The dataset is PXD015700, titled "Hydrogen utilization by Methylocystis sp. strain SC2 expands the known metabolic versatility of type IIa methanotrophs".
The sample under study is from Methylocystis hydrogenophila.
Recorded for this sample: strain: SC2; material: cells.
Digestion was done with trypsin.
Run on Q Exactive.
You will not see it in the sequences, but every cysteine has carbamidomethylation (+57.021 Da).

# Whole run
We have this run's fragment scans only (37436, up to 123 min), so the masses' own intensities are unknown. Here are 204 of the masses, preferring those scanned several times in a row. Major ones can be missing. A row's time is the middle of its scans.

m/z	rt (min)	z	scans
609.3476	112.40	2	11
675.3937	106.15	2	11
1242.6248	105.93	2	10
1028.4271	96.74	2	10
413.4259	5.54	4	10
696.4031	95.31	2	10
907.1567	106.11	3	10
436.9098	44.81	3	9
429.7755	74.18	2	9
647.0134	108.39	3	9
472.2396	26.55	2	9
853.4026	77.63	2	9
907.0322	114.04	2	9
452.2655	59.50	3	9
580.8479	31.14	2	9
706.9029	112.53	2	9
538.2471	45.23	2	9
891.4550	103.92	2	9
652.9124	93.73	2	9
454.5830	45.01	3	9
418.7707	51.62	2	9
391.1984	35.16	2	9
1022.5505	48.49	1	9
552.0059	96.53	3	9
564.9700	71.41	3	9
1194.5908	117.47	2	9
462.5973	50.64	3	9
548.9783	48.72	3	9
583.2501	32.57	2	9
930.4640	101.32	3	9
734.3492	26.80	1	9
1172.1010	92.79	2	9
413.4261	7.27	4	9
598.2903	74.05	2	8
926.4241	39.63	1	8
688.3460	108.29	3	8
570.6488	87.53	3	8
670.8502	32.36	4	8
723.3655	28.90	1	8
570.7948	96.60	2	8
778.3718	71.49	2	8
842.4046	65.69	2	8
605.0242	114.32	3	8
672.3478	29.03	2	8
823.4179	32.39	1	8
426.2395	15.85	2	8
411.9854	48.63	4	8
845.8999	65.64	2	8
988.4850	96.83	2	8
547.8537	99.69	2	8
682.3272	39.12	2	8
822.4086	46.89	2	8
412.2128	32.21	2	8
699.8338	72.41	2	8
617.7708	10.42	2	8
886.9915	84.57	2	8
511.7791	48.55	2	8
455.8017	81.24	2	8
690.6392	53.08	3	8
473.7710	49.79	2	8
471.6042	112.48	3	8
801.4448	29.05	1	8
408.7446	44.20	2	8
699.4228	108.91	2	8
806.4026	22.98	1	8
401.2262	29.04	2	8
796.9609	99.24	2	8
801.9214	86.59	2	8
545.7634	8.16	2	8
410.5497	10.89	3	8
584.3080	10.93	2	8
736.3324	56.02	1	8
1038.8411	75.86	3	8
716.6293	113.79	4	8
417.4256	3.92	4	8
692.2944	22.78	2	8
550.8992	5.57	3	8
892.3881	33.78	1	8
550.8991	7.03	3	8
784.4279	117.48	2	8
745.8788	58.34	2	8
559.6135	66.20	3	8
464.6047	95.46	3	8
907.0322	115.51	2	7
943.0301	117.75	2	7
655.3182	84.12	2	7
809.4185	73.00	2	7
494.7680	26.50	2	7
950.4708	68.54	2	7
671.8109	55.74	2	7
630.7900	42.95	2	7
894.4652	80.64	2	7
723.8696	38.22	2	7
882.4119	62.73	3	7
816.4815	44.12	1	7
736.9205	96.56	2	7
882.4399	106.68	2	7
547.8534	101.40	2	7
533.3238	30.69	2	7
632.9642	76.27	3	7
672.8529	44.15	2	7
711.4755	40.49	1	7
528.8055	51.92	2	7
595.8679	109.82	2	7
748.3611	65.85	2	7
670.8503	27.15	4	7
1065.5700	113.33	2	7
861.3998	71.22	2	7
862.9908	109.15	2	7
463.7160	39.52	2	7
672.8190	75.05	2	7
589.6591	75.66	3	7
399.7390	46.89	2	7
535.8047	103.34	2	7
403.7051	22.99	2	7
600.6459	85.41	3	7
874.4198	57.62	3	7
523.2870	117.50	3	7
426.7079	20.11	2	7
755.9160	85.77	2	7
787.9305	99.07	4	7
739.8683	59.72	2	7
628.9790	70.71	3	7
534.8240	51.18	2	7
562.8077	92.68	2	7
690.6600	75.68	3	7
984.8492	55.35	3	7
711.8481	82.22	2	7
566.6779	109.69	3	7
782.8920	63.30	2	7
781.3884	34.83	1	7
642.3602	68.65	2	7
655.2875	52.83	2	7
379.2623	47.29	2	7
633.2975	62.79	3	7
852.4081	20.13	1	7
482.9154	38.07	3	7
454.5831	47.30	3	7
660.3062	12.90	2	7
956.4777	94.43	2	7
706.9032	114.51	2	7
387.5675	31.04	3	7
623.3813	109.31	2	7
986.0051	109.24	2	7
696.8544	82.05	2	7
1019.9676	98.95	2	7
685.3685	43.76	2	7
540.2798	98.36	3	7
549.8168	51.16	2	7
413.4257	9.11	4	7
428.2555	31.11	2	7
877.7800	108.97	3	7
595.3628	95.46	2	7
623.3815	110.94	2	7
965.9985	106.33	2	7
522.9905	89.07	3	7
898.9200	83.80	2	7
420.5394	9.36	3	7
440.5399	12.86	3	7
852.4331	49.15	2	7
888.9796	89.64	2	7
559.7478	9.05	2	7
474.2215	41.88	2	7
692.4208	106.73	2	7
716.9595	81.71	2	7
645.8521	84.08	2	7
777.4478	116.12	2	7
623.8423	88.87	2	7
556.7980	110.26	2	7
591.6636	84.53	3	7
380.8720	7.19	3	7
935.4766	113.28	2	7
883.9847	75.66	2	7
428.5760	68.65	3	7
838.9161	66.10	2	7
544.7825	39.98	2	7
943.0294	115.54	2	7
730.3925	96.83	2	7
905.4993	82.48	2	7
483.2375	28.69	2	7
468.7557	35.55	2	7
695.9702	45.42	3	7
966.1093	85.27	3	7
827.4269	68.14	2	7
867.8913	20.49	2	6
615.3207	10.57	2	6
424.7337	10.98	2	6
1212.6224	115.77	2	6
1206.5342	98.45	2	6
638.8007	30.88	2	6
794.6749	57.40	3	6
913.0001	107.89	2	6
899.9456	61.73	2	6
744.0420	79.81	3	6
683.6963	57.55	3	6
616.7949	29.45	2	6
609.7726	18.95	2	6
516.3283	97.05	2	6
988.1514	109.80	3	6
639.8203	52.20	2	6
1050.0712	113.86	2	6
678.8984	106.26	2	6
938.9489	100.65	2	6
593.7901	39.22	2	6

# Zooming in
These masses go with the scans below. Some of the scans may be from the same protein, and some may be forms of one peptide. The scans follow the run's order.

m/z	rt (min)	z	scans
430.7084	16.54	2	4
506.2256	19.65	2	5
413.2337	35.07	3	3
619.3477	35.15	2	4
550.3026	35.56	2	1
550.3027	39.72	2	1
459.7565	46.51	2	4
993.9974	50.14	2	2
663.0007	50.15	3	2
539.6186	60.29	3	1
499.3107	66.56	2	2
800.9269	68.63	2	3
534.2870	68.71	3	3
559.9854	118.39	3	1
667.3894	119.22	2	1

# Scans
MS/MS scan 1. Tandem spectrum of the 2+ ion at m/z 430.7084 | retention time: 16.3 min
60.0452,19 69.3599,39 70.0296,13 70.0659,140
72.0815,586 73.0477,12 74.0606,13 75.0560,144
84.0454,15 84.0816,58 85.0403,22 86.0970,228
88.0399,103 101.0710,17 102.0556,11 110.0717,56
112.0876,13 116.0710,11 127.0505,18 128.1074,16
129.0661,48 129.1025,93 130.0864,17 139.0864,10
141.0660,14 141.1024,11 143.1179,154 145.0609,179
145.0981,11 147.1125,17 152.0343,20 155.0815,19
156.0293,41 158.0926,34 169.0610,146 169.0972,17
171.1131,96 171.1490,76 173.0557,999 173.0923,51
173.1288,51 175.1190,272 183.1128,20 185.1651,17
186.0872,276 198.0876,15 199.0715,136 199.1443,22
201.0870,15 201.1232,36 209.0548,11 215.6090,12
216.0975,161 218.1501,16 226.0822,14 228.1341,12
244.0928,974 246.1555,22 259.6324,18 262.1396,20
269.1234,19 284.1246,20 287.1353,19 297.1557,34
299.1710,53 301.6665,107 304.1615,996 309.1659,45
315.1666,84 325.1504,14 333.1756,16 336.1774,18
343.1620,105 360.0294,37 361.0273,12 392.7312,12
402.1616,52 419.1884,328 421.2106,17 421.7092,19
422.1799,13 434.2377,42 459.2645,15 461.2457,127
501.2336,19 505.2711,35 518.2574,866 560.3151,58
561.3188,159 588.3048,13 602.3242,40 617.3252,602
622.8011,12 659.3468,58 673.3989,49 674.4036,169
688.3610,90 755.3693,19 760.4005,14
Ions assigned: {"imm(V)": 72.08, "imm(E-H2O)": 84.05, "a1": 88.04, "internal-GA-CO": 101.07, "imm(E)": 102.06, "imm(R-NH3)": 112.09, "internal-GA": 129.07, "internal-AV-CO": 143.12, "a2": 145.06, "y1-NH3": 158.09, "internal-AV": 171.11, "internal-VV-CO": 171.15, "b2": 173.06, "y1": 175.12, "internal-VV": 199.14, "a3": 216.10, "b3-H2O": 226.08, "internal-GAV": 228.13, "b3": 244.09, "y4^2": 259.63, "y2-NH3": 287.14, "y2": 304.16, "y5^2": 309.17, "a4": 315.17, "b4-H2O": 325.15, "b4": 343.16, "y3-NH3": 402.16, "y3": 419.19, "y4-NH3": 501.23, "y4": 518.26, "y5": 617.33, "y6": 688.36}
Assignment: DGAVVDER, probability 99%

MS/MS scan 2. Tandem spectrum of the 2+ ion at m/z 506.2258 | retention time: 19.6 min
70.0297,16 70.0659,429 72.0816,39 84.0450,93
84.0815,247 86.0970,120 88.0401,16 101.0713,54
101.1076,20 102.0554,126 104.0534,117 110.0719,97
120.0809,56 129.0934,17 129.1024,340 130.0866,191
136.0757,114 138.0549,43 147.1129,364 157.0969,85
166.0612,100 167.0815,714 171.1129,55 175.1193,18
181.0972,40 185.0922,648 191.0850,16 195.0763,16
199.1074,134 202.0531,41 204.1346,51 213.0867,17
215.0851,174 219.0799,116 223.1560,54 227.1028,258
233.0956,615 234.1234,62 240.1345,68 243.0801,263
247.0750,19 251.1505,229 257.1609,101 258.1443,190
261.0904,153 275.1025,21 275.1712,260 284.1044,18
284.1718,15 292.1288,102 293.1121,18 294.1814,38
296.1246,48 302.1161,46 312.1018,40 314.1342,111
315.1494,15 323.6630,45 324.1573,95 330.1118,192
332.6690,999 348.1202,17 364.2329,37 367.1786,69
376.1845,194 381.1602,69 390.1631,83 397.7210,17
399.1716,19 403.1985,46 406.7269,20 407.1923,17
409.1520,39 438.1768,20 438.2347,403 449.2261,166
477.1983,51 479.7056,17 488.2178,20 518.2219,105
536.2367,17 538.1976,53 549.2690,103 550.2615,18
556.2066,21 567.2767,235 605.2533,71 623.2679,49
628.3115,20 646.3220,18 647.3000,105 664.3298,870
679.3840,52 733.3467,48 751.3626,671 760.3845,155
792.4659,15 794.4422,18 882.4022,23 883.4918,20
Ions assigned: {"imm(P)": 70.07, "imm(E-H2O)": 84.05, "imm(K-NH3)": 84.08, "imm(Q)": 101.07, "imm(K)": 101.11, "a1": 102.06, "imm(M)": 104.05, "y1-H2O": 129.10, "y1-NH3": 130.09, "imm(Y)": 136.08, "y1": 147.11, "internal-SP-CO": 157.10, "internal-SP-H2O": 167.08, "internal-SP": 185.09, "internal-MS-CO": 191.09, "internal-PE-CO": 199.11, "internal-MS": 219.08, "internal-PE": 227.10, "a2": 233.10, "b2-H2O": 243.08, "y2-H2O": 257.16, "y2-NH3": 258.14, "b2": 261.09, "internal-EY-H2O": 275.10, "y2": 275.17, "internal-YQ": 292.13, "internal-EY": 293.11, "internal-SPE-H2O": 296.12, "internal-SPE": 314.13, "y5-H2O^2": 323.66, "y5-NH3^2": 324.16, "b3-H2O": 330.11, "y5^2": 332.67, "b3": 348.12, "y6-H2O^2": 367.18, "y6^2": 376.18, "internal-PEY": 390.16, "y3": 438.23, "internal-SPEY": 477.20, "internal-PEYQ": 518.22, "y4-H2O": 549.27, "b5-H2O": 556.21, "y4": 567.28, "y5-H2O": 646.32, "y5-NH3": 647.30, "y5": 664.33, "y6-H2O": 733.35, "y6": 751.36, "y7": 882.40}
Assignment: EMSPEYQK, probability 99%

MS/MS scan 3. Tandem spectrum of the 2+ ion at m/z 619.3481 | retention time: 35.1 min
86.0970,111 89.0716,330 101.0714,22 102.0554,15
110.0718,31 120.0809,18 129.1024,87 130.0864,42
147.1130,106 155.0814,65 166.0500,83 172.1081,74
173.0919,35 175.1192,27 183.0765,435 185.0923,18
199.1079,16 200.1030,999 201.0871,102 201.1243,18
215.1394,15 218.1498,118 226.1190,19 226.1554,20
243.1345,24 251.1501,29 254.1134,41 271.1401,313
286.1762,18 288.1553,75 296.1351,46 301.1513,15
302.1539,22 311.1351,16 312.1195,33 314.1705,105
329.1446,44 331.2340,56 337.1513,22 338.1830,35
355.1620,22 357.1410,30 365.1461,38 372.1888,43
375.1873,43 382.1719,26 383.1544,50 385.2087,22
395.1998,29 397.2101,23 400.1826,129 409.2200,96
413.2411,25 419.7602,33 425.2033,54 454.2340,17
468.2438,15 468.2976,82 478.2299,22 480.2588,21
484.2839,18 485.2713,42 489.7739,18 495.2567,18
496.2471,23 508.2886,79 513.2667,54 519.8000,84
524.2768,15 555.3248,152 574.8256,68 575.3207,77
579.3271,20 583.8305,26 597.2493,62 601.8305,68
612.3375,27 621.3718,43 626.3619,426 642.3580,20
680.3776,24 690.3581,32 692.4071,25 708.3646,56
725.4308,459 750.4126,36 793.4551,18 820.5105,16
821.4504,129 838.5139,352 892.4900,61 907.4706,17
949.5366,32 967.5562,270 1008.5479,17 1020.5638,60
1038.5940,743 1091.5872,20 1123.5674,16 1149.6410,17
Ions assigned: {"imm(L/I)": 86.10, "imm(Q)": 101.07, "imm(E)": 102.06, "imm(H)": 110.07, "y1-H2O": 129.10, "y1-NH3": 130.09, "y1": 147.11, "a2": 172.11, "internal-AE-CO": 173.09, "b2-NH3": 183.08, "b2": 200.10, "internal-AE": 201.09, "y2-NH3": 201.12, "internal-EL-CO": 215.14, "y2": 218.15, "internal-EL": 243.13, "b3-NH3": 254.11, "b3": 271.14, "internal-AAH[Oxidation]": 296.14, "internal-QAE-H2O": 311.14, "internal-AEL": 314.17, "internal-QAE": 329.14, "y3": 331.23, "internal-AH[Oxidation]I": 338.18, "a4": 372.19, "b4-H2O": 382.17, "b4-NH3": 383.15, "b4": 400.18, "internal-AAH[Oxidation]I": 409.22, "internal-AELV": 413.24, "y8^2": 419.76, "b9^2": 454.23, "y4": 484.28, "a5": 485.27, "b5-H2O": 495.26, "b5": 513.27, "y10^2": 519.80, "y5": 555.32, "y11-H2O^2": 574.83, "y11-NH3^2": 575.32, "y11^2": 583.83, "b6": 612.34, "y6": 626.36, "y7": 725.43, "y8": 838.51, "b9": 907.47, "y9": 967.56, "y10": 1038.59, "b11": 1091.59}
Assignment: AQAELVAAH[Oxidation]IAK, probability 60%

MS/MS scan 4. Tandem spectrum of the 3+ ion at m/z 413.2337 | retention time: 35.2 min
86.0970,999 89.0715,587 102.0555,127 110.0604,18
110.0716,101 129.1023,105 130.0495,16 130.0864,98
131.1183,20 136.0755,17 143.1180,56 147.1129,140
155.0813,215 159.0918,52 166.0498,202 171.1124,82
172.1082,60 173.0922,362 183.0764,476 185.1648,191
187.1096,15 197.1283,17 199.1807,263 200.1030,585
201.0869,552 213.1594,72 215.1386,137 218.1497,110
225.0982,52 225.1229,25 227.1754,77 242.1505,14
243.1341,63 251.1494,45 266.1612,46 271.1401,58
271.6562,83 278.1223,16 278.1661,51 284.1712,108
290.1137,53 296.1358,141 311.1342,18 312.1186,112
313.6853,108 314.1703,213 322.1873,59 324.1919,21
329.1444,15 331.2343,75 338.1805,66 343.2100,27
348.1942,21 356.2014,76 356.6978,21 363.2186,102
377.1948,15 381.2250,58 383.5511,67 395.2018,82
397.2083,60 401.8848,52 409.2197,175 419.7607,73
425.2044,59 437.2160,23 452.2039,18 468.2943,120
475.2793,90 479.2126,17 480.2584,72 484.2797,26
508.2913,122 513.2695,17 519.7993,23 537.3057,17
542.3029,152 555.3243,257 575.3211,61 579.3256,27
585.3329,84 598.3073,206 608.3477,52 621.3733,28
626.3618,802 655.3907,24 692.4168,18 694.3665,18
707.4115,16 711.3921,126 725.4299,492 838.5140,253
Ions assigned: {"imm(L/I)": 86.10, "imm(E)": 102.06, "imm(H)": 110.07, "y1-H2O": 129.10, "y1-NH3": 130.09, "internal-VA-CO": 143.12, "y1": 147.11, "internal-VA": 171.11, "a2": 172.11, "internal-AE-CO": 173.09, "b2-NH3": 183.08, "internal-LV-CO": 185.16, "b2": 200.10, "internal-AE": 201.09, "internal-LV": 213.16, "internal-EL-CO": 215.14, "y2": 218.15, "internal-AH[Oxidation]": 225.10, "internal-EL-H2O": 225.12, "internal-VAA": 242.15, "internal-EL": 243.13, "b3": 271.14, "y5^2": 278.17, "internal-AAH[Oxidation]": 296.14, "internal-QAE-H2O": 311.13, "y6^2": 313.69, "internal-AEL": 314.17, "internal-QAE": 329.14, "y3": 331.23, "internal-AH[Oxidation]I": 338.18, "y7^2": 363.22, "internal-VAAH[Oxidation]": 395.20, "internal-AAH[Oxidation]I": 409.22, "y8^2": 419.76, "y9-H2O^2": 475.28, "b5": 513.27, "y10^2": 519.80, "y5": 555.32, "y11-NH3^2": 575.32, "y6": 626.36, "y7": 725.43, "y8": 838.51}
Assignment: AQAELVAAH[Oxidation]IAK, probability 45%

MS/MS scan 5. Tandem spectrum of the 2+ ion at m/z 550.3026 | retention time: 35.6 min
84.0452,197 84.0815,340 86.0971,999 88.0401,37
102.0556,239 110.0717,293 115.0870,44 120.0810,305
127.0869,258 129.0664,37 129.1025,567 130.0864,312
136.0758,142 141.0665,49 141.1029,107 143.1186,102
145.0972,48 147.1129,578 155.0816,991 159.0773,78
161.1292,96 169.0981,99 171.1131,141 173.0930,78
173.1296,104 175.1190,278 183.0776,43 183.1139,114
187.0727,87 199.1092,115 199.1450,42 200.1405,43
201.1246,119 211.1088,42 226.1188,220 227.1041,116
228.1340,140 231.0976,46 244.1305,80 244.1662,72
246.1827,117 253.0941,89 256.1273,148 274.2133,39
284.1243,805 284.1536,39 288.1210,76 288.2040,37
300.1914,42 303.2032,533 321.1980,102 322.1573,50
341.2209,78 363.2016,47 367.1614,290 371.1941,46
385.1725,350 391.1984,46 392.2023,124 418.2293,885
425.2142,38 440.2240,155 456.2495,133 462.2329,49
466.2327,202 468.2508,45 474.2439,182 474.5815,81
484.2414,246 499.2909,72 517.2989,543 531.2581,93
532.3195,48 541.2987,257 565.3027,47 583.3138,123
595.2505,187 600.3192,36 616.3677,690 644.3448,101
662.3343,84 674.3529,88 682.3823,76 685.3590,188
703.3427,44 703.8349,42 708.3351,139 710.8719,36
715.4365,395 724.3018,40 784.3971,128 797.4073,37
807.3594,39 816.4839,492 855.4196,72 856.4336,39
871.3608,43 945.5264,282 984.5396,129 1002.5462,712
Ions assigned: {"imm(E-H2O)": 84.05, "imm(K-NH3)": 84.08, "imm(D)": 88.04, "imm(E)": 102.06, "a2": 127.09, "y1-H2O": 129.10, "y1-NH3": 130.09, "y1": 147.11, "b2": 155.08, "internal-GE-CO": 159.08, "internal-TV-CO": 173.13, "internal-TV-H2O": 183.11, "internal-GE": 187.07, "internal-VV": 199.15, "internal-TV": 201.12, "internal-ET": 231.10, "y2": 246.18, "a3": 256.13, "b3": 284.12, "internal-GET": 288.12, "internal-TVV": 300.19, "y3": 303.20, "b4-H2O": 367.16, "internal-VVDG": 371.19, "b4": 385.17, "y4": 418.23, "a5": 456.25, "b5-H2O": 466.23, "b5": 484.24, "y5-H2O": 499.29, "y5": 517.30, "prec-H2O^2": 541.30, "b6-H2O": 565.30, "b6": 583.31, "y6": 616.37, "b7": 682.38, "y7": 715.44, "b8": 797.41, "y8": 816.48, "y9": 945.53, "y10-H2O": 984.54, "y10": 1002.55}
Assignment: PGETVVVDGVK, probability 99%

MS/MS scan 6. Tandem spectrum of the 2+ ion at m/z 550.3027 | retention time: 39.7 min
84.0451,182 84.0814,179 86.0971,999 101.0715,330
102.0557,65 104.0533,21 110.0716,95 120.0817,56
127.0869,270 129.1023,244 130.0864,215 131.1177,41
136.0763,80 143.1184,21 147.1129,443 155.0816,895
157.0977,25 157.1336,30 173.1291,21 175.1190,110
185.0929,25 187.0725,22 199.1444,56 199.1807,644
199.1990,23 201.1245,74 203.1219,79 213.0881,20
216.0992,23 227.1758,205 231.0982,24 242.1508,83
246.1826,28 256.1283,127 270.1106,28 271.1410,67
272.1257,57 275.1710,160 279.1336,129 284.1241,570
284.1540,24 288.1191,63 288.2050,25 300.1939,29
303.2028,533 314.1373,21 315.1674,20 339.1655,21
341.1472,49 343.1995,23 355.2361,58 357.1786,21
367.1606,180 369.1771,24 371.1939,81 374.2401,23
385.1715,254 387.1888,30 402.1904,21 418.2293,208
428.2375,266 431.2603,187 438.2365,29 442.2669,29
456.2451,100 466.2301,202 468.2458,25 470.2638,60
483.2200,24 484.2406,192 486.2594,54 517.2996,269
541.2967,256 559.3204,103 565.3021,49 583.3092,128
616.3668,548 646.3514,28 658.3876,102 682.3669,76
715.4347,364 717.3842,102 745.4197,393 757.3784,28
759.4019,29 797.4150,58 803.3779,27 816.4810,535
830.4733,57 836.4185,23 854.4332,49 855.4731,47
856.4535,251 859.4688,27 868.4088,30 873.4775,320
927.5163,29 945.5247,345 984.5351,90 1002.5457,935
Same precursor as scan 5, but 4 min later. Recurring here: scan 5's y3, y4, y5, y6, y7, y8, y9 and y10.
Ions assigned: {"imm(E-H2O)": 84.05, "imm(K-NH3)": 84.08, "imm(E)": 102.06, "a2": 127.09, "y1-H2O": 129.10, "y1-NH3": 130.09, "y1": 147.11, "b2": 155.08, "internal-GV": 157.10, "internal-TV-CO": 173.13, "internal-GE": 187.07, "internal-VV": 199.14, "internal-TV": 201.12, "internal-ET-H2O": 213.09, "internal-ET": 231.10, "y2": 246.18, "a3": 256.13, "internal-GET-H2O": 270.11, "internal-VDG": 272.13, "b3": 284.12, "internal-GET": 288.12, "internal-TVV": 300.19, "y3": 303.20, "a4": 357.18, "b4-H2O": 367.16, "internal-VVDG": 371.19, "b4": 385.17, "internal-GETV": 387.19, "y4": 418.23, "a5": 456.25, "b5-H2O": 466.23, "b5": 484.24, "y5": 517.30, "prec-H2O^2": 541.30, "b6-H2O": 565.30, "b6": 583.31, "y6": 616.37, "y7": 715.43, "y8": 816.48, "b9-H2O": 836.42, "b9": 854.43, "y9-H2O": 927.52, "y9": 945.52, "y10-H2O": 984.54, "y10": 1002.55}
Assignment: PGETVVVDGVK, probability 99%

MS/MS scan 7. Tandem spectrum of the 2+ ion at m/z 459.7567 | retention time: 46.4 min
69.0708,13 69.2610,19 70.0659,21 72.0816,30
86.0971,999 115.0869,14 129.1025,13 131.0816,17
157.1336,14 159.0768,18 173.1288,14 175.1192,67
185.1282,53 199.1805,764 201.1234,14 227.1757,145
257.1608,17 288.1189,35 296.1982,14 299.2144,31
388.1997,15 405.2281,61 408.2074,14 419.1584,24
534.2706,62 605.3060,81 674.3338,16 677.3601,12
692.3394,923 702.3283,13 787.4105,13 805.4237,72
Ions assigned: {"imm(V)": 72.08, "imm(L/I)": 86.10, "internal-SA-CO": 131.08, "internal-SA": 159.08, "internal-IS-CO": 173.13, "y1": 175.12, "a2": 199.18, "internal-IS": 201.12, "b2": 227.18, "y2-NH3": 257.16, "internal-SAE": 288.12, "b3-H2O": 296.20, "y3-NH3": 388.20, "y3": 405.23, "internal-SAEM": 419.16, "y4": 534.27, "y5": 605.31, "y6-H2O": 674.33, "y6": 692.34, "y7-H2O": 787.41, "y7": 805.42}
Assignment: LISAEMVR, probability 99%

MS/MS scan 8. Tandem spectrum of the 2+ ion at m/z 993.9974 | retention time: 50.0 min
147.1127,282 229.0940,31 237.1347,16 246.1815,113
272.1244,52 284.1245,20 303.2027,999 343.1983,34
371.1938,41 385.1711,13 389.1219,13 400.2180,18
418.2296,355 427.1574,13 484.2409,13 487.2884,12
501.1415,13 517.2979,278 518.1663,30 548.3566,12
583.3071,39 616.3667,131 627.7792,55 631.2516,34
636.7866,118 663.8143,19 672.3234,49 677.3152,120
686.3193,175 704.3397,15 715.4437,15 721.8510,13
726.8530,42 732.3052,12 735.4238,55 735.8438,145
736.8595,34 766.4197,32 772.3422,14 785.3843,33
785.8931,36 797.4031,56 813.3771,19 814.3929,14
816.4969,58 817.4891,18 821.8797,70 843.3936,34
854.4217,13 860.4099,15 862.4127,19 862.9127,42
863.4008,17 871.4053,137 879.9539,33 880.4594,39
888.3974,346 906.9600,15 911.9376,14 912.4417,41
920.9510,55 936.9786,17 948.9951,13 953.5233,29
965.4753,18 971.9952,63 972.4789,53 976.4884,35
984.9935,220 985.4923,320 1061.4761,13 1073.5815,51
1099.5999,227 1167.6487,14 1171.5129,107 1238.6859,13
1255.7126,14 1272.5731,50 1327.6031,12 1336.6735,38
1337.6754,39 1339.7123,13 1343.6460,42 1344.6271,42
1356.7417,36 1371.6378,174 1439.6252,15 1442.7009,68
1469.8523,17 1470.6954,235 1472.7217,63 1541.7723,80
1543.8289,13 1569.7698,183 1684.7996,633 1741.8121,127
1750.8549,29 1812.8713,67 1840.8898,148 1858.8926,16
Against scan 6, the neutral mass is about 887.39 Da heavier. Recurring here: scan 6's y1, y2, y3, y4, y5, y6, y7 and y8. Moved by the same mass: that scan's b3 to 1171.51 (b11 here), b4 to 1272.57 (b12 here), b5 to 1371.64 (b13 here), b6 to 1470.70 (b14 here), b9 to 1741.81 (b17 here).
Ions assigned: {"y1": 147.11, "b3": 229.09, "y2": 246.18, "internal-VDG": 272.12, "internal-PGE": 284.12, "y3": 303.20, "internal-VVDG": 371.19, "internal-PGET": 385.17, "b4": 389.12, "y4-H2O": 400.22, "y4": 418.23, "internal-PGETV": 484.24, "b5-NH3": 501.14, "y5": 517.30, "b5": 518.17, "internal-PGETVV": 583.31, "y6": 616.37, "b12-H2O^2": 627.78, "b6": 631.25, "b12^2": 636.79, "b13-H2O^2": 677.32, "b13^2": 686.32, "y7": 715.44, "b14-H2O^2": 726.85, "y14^2": 735.42, "b14^2": 735.84, "b15^2": 785.38, "b15^2 iso1": 785.89, "y8": 816.50, "b17-H2O^2": 862.41, "b17^2": 871.41, "y16^2": 879.95, "y16^2 iso1": 880.46, "b8": 888.40, "b18-H2O^2": 911.94, "b18-NH3^2": 912.44, "b18^2": 920.95, "y17^2": 936.98, "y18^2": 965.48, "prec-H2O^2": 984.99, "prec-NH3^2": 985.49, "y11": 1099.60, "b11": 1171.51, "b12": 1272.57, "y13-NH3": 1339.71, "y13": 1356.74, "b13": 1371.64, "a14": 1442.70, "b14": 1470.70, "a15": 1541.77, "b15": 1569.77, "b16": 1684.80, "b17": 1741.81, "b18": 1840.89}
Assignment: GGNCELT[Formyl]KPGETVVVDGVK, probability 90%

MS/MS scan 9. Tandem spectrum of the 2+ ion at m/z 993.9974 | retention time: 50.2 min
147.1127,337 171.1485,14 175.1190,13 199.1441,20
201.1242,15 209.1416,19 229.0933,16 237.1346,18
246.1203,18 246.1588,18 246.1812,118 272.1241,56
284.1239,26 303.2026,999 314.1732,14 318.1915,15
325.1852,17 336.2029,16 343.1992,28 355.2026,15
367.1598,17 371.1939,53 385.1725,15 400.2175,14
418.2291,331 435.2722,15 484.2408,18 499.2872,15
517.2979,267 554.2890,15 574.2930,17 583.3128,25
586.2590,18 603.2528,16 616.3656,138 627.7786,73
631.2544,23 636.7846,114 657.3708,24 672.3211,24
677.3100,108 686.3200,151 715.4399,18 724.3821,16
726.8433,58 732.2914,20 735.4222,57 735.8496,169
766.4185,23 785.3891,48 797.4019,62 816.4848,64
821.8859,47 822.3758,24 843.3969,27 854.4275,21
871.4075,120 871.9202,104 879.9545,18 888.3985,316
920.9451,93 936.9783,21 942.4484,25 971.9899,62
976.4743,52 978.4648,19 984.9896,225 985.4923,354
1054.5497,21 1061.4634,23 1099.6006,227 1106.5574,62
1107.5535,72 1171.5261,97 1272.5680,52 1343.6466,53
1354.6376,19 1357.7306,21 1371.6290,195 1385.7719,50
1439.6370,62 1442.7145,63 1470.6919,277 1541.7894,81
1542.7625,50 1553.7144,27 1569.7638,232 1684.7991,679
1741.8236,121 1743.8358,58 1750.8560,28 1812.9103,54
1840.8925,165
The same precursor as scan 8 and at about the same time. Recurring here: scan 8's y5, y6, y7, y8, y11, y14^2, y16^2 and y17^2.
Ions assigned: {"y1": 147.11, "internal-VV-CO": 171.15, "internal-VV": 199.14, "internal-TV": 201.12, "b3": 229.09, "y2": 246.18, "internal-VDG": 272.12, "internal-PGE": 284.12, "y3": 303.20, "internal-VVD": 314.17, "internal-VVDG": 371.19, "internal-PGET": 385.17, "y4-H2O": 400.22, "y4": 418.23, "internal-PGETV": 484.24, "y5-H2O": 499.29, "y5": 517.30, "internal-PGETVV": 583.31, "b11^2": 586.26, "y6": 616.37, "b12-H2O^2": 627.78, "b6": 631.25, "b12^2": 636.78, "b13-H2O^2": 677.31, "b13^2": 686.32, "y7": 715.44, "b14-H2O^2": 726.84, "y14^2": 735.42, "b14^2": 735.85, "b15^2": 785.39, "y8": 816.48, "b17^2": 871.41, "y16^2": 879.95, "b8": 888.40, "b18^2": 920.95, "y17^2": 936.98, "prec-H2O^2": 984.99, "prec-NH3^2": 985.49, "y11": 1099.60, "b11": 1171.53, "b12": 1272.57, "b13": 1371.63, "b14": 1470.69, "b15": 1569.76, "b16": 1684.80, "b17": 1741.82, "b18": 1840.89}
Assignment: GGNCELT[Formyl]KPGETVVVDGVK, probability 90%

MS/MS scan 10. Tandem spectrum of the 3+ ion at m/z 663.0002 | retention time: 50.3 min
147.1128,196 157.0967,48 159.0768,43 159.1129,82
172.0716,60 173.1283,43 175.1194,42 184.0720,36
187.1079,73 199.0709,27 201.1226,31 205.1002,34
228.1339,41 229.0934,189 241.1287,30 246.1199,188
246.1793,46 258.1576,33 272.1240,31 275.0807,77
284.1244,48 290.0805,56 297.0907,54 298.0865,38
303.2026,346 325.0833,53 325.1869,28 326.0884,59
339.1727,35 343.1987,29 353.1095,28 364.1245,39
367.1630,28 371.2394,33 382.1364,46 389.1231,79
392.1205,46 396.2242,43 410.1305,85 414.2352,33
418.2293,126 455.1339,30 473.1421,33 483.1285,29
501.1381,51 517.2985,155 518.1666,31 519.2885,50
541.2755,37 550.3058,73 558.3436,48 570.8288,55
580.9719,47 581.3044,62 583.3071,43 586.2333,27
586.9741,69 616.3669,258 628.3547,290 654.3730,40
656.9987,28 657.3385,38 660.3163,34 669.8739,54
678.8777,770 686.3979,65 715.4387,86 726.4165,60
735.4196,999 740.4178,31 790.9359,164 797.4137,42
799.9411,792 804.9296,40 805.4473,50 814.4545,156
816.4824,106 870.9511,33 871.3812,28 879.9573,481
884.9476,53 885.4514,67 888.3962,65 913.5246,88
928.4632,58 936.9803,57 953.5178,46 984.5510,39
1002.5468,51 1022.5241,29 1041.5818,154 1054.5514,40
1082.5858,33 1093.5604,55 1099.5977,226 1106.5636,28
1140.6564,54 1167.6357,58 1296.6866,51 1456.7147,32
The same neutral mass as scan 8, at another charge and at about the same time. The peaks in common include that scan's y5, y6, y7, y8, y11, y14^2, y16^2 and y17^2.
Ions assigned: {"y1": 147.11, "internal-GV": 157.10, "internal-GN": 172.07, "internal-TV-CO": 173.13, "internal-TV": 201.12, "b3": 229.09, "y2": 246.18, "internal-VDG": 272.12, "internal-NC": 275.08, "internal-PGE": 284.12, "internal-CE": 290.08, "y3": 303.20, "b4": 389.12, "y4": 418.23, "b5-NH3": 501.14, "y5": 517.30, "b5": 518.17, "y11^2": 550.31, "internal-PGETVV": 583.31, "y16^3": 586.97, "y6": 616.37, "prec-H2O^3": 657.00, "prec-H2O^3 iso1": 657.34, "y13-H2O^2": 669.87, "y13^2": 678.88, "y7": 715.44, "y14-H2O^2": 726.42, "y14^2": 735.42, "y15-H2O^2": 790.94, "y15^2": 799.94, "y8": 816.48, "y16-H2O^2": 870.95, "y16^2": 879.96, "b8": 888.40, "y17-NH3^2": 928.46, "y17^2": 936.98, "y10-H2O": 984.55, "y10": 1002.55, "y11-NH3": 1082.59, "y11": 1099.60}
Assignment: GGNCELT[Formyl]KPGETVVVDGVK, probability 90%

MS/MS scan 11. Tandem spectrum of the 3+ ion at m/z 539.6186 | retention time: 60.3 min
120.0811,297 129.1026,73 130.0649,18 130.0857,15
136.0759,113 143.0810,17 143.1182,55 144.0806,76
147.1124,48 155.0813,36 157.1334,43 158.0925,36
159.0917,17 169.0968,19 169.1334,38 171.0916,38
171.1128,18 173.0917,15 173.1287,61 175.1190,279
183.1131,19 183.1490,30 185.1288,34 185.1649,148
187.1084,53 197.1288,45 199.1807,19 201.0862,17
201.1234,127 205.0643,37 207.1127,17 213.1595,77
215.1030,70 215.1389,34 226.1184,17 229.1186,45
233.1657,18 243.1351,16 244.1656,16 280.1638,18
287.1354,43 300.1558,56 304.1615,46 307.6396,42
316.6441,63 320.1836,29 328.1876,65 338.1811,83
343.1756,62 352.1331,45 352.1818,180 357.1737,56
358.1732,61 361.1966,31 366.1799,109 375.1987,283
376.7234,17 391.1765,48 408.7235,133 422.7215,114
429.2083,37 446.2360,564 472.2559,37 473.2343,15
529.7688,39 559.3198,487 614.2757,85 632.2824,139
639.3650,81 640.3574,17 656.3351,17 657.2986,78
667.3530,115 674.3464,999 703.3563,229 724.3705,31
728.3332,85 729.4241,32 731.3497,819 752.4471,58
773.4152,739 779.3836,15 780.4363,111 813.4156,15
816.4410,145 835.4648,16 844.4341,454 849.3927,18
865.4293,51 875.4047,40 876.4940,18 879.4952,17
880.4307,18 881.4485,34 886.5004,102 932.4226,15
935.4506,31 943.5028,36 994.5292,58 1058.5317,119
Ions assigned: {"internal-AA": 143.08, "internal-PG": 155.08, "internal-LA-CO": 157.13, "y1-NH3": 158.09, "internal-SV-H2O": 169.10, "internal-AE-CO": 173.09, "y1": 175.12, "internal-LA": 185.13, "internal-VI-CO": 185.16, "internal-SV": 187.11, "internal-AE": 201.09, "internal-DL-CO": 201.12, "internal-VI": 213.16, "internal-VD": 215.10, "internal-DL": 229.12, "y5^2": 280.16, "y2-NH3": 287.14, "internal-DLA": 300.16, "y2": 304.16, "b6-H2O^2": 307.64, "b6^2": 316.64, "internal-IVD": 328.19, "b7-H2O^2": 357.17, "y3-NH3": 358.17, "b7^2": 366.18, "y3": 375.20, "b3": 391.18, "b8^2": 422.72, "y4-NH3": 429.21, "y4": 446.24, "b9^2": 472.26, "b10^2": 529.77, "y5": 559.32, "b6-H2O": 614.28, "b6": 632.28, "y6-H2O": 656.34, "b7-CH4SO": 667.35, "y6": 674.35, "a7": 703.36, "b7": 731.35, "y7": 773.42, "b8-CH4SO": 780.44, "a8": 816.44, "b8": 844.43, "y8": 886.50, "b9": 943.50, "b10-CH4SO": 994.53, "b10": 1058.53}
Assignment: SM[Oxidation]RPGSVIVDLAAER, probability 99%

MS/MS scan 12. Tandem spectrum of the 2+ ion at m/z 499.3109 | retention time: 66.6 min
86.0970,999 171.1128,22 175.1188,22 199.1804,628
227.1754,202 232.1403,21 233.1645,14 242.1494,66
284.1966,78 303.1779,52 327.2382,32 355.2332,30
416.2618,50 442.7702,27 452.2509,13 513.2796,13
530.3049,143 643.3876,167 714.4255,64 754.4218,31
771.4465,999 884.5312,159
Ions assigned: {"imm(L/I)": 86.10, "internal-LG": 171.11, "y1": 175.12, "a2": 199.18, "b2": 227.18, "y2": 232.14, "internal-LGA": 242.15, "b3": 284.20, "y3": 303.18, "a4": 327.24, "b4": 355.23, "y4": 416.26, "y9^2": 442.77, "y5-NH3": 513.28, "y5": 530.30, "y6": 643.39, "y7": 714.43, "y8-NH3": 754.42, "y8": 771.45, "y9": 884.53}
Assignment: ILGALNLAGR, probability 99%

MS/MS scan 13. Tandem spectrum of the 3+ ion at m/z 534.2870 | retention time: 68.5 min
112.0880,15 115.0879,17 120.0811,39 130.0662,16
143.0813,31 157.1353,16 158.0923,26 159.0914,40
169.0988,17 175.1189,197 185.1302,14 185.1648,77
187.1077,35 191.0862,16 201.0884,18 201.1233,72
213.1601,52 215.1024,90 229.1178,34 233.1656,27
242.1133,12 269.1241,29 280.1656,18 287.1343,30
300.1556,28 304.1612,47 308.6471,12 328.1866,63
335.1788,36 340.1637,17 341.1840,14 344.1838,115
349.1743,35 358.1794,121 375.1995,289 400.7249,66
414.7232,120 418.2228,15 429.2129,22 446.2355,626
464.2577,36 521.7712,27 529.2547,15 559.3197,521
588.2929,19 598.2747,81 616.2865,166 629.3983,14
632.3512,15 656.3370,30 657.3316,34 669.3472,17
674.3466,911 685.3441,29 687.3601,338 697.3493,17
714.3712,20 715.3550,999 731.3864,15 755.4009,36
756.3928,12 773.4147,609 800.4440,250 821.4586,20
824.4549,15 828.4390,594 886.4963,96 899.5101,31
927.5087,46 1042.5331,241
Compared with scan 11, the neutral mass is about 15.99 Da lighter. Shared peaks include that scan's y2, y3, y4, y5, y5^2, y6, y7 and y8. Moved by the same mass, divided by the ion's charge: that scan's b6 to 616.29, b6^2 to 308.65, b7 to 715.36, b7^2 to 358.18, b8 to 828.44.
Ions assigned: {"imm(R-NH3)": 112.09, "internal-AA-CO": 115.09, "internal-AA": 143.08, "internal-LA-CO": 157.14, "y1-NH3": 158.09, "internal-SV-H2O": 169.10, "y1": 175.12, "internal-LA": 185.13, "internal-VI-CO": 185.16, "internal-SV": 187.11, "a2": 191.09, "internal-AE": 201.09, "internal-DL-CO": 201.12, "internal-VI": 213.16, "internal-VD": 215.10, "internal-DL": 229.12, "internal-PGS": 242.11, "y5^2": 280.17, "y2-NH3": 287.13, "internal-DLA": 300.16, "y2": 304.16, "b6^2": 308.65, "internal-IVD": 328.19, "internal-PGSV": 341.18, "b7-H2O^2": 349.17, "b7^2": 358.18, "y3": 375.20, "b8^2": 414.72, "y4-NH3": 429.21, "y4": 446.24, "b9^2": 464.26, "b10^2": 521.77, "b5": 529.25, "y5": 559.32, "a6": 588.29, "b6-H2O": 598.27, "b6": 616.29, "y6-H2O": 656.34, "y6": 674.35, "a7": 687.36, "b7-H2O": 697.35, "b7": 715.36, "y7-H2O": 755.40, "y7-NH3": 756.39, "y7": 773.41, "a8": 800.44, "b8": 828.44, "y8": 886.50, "a9": 899.51, "b9": 927.51, "b10": 1042.53}
Assignment: SMRPGSVIVDLAAER, probability 80%; or AM[Oxidation]RPGSVIVDLAAER, probability 15%
More than one sequence is compatible with the scan.

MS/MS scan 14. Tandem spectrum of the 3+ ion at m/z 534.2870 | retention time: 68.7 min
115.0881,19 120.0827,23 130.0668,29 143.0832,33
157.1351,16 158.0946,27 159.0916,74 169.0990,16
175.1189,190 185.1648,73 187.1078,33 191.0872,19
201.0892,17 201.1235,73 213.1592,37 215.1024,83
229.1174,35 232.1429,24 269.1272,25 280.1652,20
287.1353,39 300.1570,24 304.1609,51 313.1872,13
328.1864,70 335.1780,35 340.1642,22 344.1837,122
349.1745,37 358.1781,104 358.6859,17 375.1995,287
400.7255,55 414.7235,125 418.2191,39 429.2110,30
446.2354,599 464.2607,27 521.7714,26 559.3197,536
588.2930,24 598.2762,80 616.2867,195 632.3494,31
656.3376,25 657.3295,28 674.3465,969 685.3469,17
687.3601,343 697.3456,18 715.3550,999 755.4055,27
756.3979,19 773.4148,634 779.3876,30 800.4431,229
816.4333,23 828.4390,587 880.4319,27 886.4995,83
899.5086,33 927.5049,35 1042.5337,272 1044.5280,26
Compared with scan 11, the neutral mass is about 15.99 Da lighter. Shared peaks include scan 11's y2, y3, y4, y5, y5^2, y6, y7 and y8. Moved by the same mass, divided by the ion's charge: that scan's b6 to 616.29, b7 to 715.36, b7^2 to 358.18, b8 to 828.44, b8^2 to 414.72.
Ions assigned: {"internal-AA-CO": 115.09, "internal-AA": 143.08, "y1-NH3": 158.09, "internal-SV-H2O": 169.10, "y1": 175.12, "internal-VI-CO": 185.16, "internal-SV": 187.11, "a2": 191.09, "internal-DL-CO": 201.12, "internal-VI": 213.16, "internal-VD": 215.10, "internal-DL": 229.12, "y5^2": 280.17, "y2-NH3": 287.14, "internal-DLA": 300.16, "y2": 304.16, "internal-IVD": 328.19, "b7-H2O^2": 349.17, "b7^2": 358.18, "y3": 375.20, "b8^2": 414.72, "y4-NH3": 429.21, "y4": 446.24, "b9^2": 464.26, "b10^2": 521.77, "y5": 559.32, "a6": 588.29, "b6-H2O": 598.28, "b6": 616.29, "y6-H2O": 656.34, "y6": 674.35, "a7": 687.36, "b7-H2O": 697.35, "b7": 715.36, "y7-H2O": 755.41, "y7": 773.41, "a8": 800.44, "b8": 828.44, "y8": 886.50, "a9": 899.51, "b9": 927.50, "b10": 1042.53}
Assignment: SMRPGSVIVDLAAER, probability 80%; or AM[Oxidation]RPGSVIVDLAAER, probability 15%
More than one sequence is compatible with the scan.
Likely co-fragmented peptide: WTM[Oxidation]TIWGR, charge 2, m/z 533.76; its peaks: y3 418.22, y5 632.35, y6 779.39, y7 880.43

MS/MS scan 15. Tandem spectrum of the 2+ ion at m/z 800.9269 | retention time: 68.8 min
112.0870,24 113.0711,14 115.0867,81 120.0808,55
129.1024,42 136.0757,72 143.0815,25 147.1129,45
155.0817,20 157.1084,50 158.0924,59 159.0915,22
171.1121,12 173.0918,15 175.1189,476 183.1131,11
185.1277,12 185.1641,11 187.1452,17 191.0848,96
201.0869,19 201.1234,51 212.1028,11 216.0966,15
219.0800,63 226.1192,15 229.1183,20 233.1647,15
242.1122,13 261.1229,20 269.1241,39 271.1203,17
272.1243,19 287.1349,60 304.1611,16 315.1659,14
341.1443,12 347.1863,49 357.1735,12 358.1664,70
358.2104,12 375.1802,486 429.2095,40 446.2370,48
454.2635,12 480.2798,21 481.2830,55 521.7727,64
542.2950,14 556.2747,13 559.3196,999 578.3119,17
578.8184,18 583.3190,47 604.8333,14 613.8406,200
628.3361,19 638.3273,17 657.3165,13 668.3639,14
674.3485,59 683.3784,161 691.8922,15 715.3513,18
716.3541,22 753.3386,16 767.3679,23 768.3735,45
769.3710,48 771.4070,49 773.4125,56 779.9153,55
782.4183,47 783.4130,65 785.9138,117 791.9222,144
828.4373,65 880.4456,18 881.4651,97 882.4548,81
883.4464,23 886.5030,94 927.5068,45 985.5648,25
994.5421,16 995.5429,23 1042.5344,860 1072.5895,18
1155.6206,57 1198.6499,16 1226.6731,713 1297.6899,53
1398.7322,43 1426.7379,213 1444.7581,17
Against scan 11, this peptide measures about 15.99 Da lighter. Recurring here: that scan's y1, y2, y4, y5, y6, y7 and y8. Moved by the same mass: that scan's b3 to 375.18, b7 to 715.35, b8 to 828.44, b9 to 927.51, b10 to 1042.53.
Ions assigned: {"imm(R-NH3)": 112.09, "internal-AA-CO": 115.09, "internal-AA": 143.08, "internal-PG": 155.08, "y1-H2O": 157.11, "y1-NH3": 158.09, "internal-AE-CO": 173.09, "y1": 175.12, "internal-LA": 185.13, "a2": 191.08, "internal-AE": 201.09, "internal-DL-CO": 201.12, "b2": 219.08, "internal-DL": 229.12, "internal-PGS": 242.11, "internal-AAE": 272.12, "y2-NH3": 287.13, "y2": 304.16, "a3": 347.19, "b3-H2O": 357.17, "y3-NH3": 358.17, "b3": 375.18, "y4-NH3": 429.21, "y4": 446.24, "internal-PGSVI": 454.26, "b10^2": 521.77, "y5-NH3": 542.30, "y5": 559.32, "b11^2": 578.31, "b11^2 iso1": 578.82, "b12-H2O^2": 604.83, "b12^2": 613.84, "y6-NH3": 657.32, "y6": 674.35, "y13-NH3^2": 683.38, "y13^2": 691.89, "b7": 715.35, "y7": 773.41, "prec-H2O^2": 791.92, "b8": 828.44, "y8": 886.50, "b9": 927.51, "y9": 985.56, "b10": 1042.53, "y10": 1072.59, "b11": 1155.62, "b13": 1297.69, "a14": 1398.73, "b14": 1426.74}
Assignment: SMRPGSVIVDLAAER, probability 85%; or AM[Oxidation]RPGSVIVDLAAER, probability 10%
More than one sequence is compatible with the scan.

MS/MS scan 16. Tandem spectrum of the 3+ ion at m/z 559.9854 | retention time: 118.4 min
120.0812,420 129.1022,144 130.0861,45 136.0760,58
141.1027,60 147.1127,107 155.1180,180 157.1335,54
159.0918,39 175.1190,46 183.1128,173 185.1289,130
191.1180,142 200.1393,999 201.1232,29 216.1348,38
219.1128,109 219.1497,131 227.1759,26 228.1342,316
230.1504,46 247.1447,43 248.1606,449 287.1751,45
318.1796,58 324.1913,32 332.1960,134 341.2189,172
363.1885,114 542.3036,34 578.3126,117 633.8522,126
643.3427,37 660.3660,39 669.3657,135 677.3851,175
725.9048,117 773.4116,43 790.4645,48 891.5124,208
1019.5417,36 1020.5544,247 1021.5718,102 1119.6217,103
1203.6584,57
Ions assigned: {"imm(F)": 120.08, "y1-H2O": 129.10, "y1-NH3": 130.09, "y1": 147.11, "internal-LA-CO": 157.13, "internal-LA": 185.13, "internal-AF-CO": 191.12, "a2": 200.14, "internal-SK": 216.13, "internal-AF": 219.11, "internal-FV-CO": 219.15, "internal-LL": 227.18, "b2": 228.13, "y2-H2O": 230.15, "internal-FV": 247.14, "y2": 248.16, "internal-AFV": 318.18, "b3-NH3": 324.19, "internal-LAF": 332.20, "b3": 341.22, "y3": 363.19, "b5-NH3": 542.30, "y5": 578.31, "y11^2": 633.85, "y12^2": 669.37, "y6": 677.39, "y13^2": 725.90, "y7": 790.46, "y8": 891.51, "y9": 1020.55, "y10": 1119.62}
Assignment: NLLAFVETLVSKDTK, probability 99%

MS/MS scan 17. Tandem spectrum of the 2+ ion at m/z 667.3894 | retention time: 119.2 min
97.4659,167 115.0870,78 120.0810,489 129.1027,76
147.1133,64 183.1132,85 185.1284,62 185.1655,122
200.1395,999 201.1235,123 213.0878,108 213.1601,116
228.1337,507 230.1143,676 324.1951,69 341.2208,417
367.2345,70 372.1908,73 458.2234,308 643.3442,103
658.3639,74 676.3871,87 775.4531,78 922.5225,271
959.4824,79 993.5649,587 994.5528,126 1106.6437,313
Against scan 16, this peptide measures about 344.17 Da lighter. Recurring here: scan 16's b2, b3 and y1. Shifted by that mass: that scan's y9 to 676.39 (y6 here), y10 to 775.45 (y7 here).
Ions assigned: {"imm(F)": 120.08, "y1-H2O": 129.10, "y1": 147.11, "internal-LA": 185.13, "internal-LV-CO": 185.17, "a2": 200.14, "internal-LV": 213.16, "b2": 228.13, "b3-NH3": 324.20, "b3": 341.22, "y6": 676.39, "y7": 775.45, "y8": 922.52, "y9": 993.56, "y10": 1106.64}
Assignment: NLLAFVETLVSK, probability 99%

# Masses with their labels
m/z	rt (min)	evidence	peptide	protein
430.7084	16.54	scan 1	DGAVVDER	proton-translocating NAD(P)(+) transhydrogenase (A0ABX6EIP5)
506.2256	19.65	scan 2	EMSPEYQK	proton-translocating NAD(P)(+) transhydrogenase (A0ABX6EIP5)
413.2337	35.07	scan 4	AQAELVAAH[Oxidation]IAK (only a guess)	proton-translocating NAD(P)(+) transhydrogenase (A0ABX6EIP5), if the peptide is right
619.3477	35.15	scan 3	AQAELVAAH[Oxidation]IAK (uncertain)	proton-translocating NAD(P)(+) transhydrogenase (A0ABX6EIP5), if the peptide is right
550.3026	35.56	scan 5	PGETVVVDGVK	proton-translocating NAD(P)(+) transhydrogenase (A0ABX6EIP5)
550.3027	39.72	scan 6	PGETVVVDGVK	proton-translocating NAD(P)(+) transhydrogenase (A0ABX6EIP5)
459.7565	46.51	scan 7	LISAEMVR	proton-translocating NAD(P)(+) transhydrogenase (A0ABX6EIP5)
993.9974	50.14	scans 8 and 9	GGNCELT[Formyl]KPGETVVVDGVK	proton-translocating NAD(P)(+) transhydrogenase (A0ABX6EIP5)
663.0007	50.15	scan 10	GGNCELT[Formyl]KPGETVVVDGVK	proton-translocating NAD(P)(+) transhydrogenase (A0ABX6EIP5)
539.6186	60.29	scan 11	SM[Oxidation]RPGSVIVDLAAER	proton-translocating NAD(P)(+) transhydrogenase (A0ABX6EIP5)
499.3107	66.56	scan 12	ILGALNLAGR	proton-translocating NAD(P)(+) transhydrogenase (A0ABX6EIP5)
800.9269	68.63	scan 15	SMRPGSVIVDLAAER	proton-translocating NAD(P)(+) transhydrogenase (A0ABX6EIP5)
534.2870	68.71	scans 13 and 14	SMRPGSVIVDLAAER (uncertain)	proton-translocating NAD(P)(+) transhydrogenase (A0ABX6EIP5), if the peptide is right
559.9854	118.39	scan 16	NLLAFVETLVSKDTK	proton-translocating NAD(P)(+) transhydrogenase (A0ABX6EIP5)
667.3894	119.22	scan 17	NLLAFVETLVSK	proton-translocating NAD(P)(+) transhydrogenase (A0ABX6EIP5)

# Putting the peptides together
- Scans 1, 2, 5, 6, 7, 8, 9, 10, 11, 12, 15, 16 and 17: 9 peptides of proton-translocating NAD(P)(+) transhydrogenase (F7D13_11055, A0ABX6EIP5, Methylocystis rosea). These scans cover residues 233-240, 270-321, 333-347 and 366-373 of its 375 residues. Scans 3, 4, 13 and 14 may belong here too.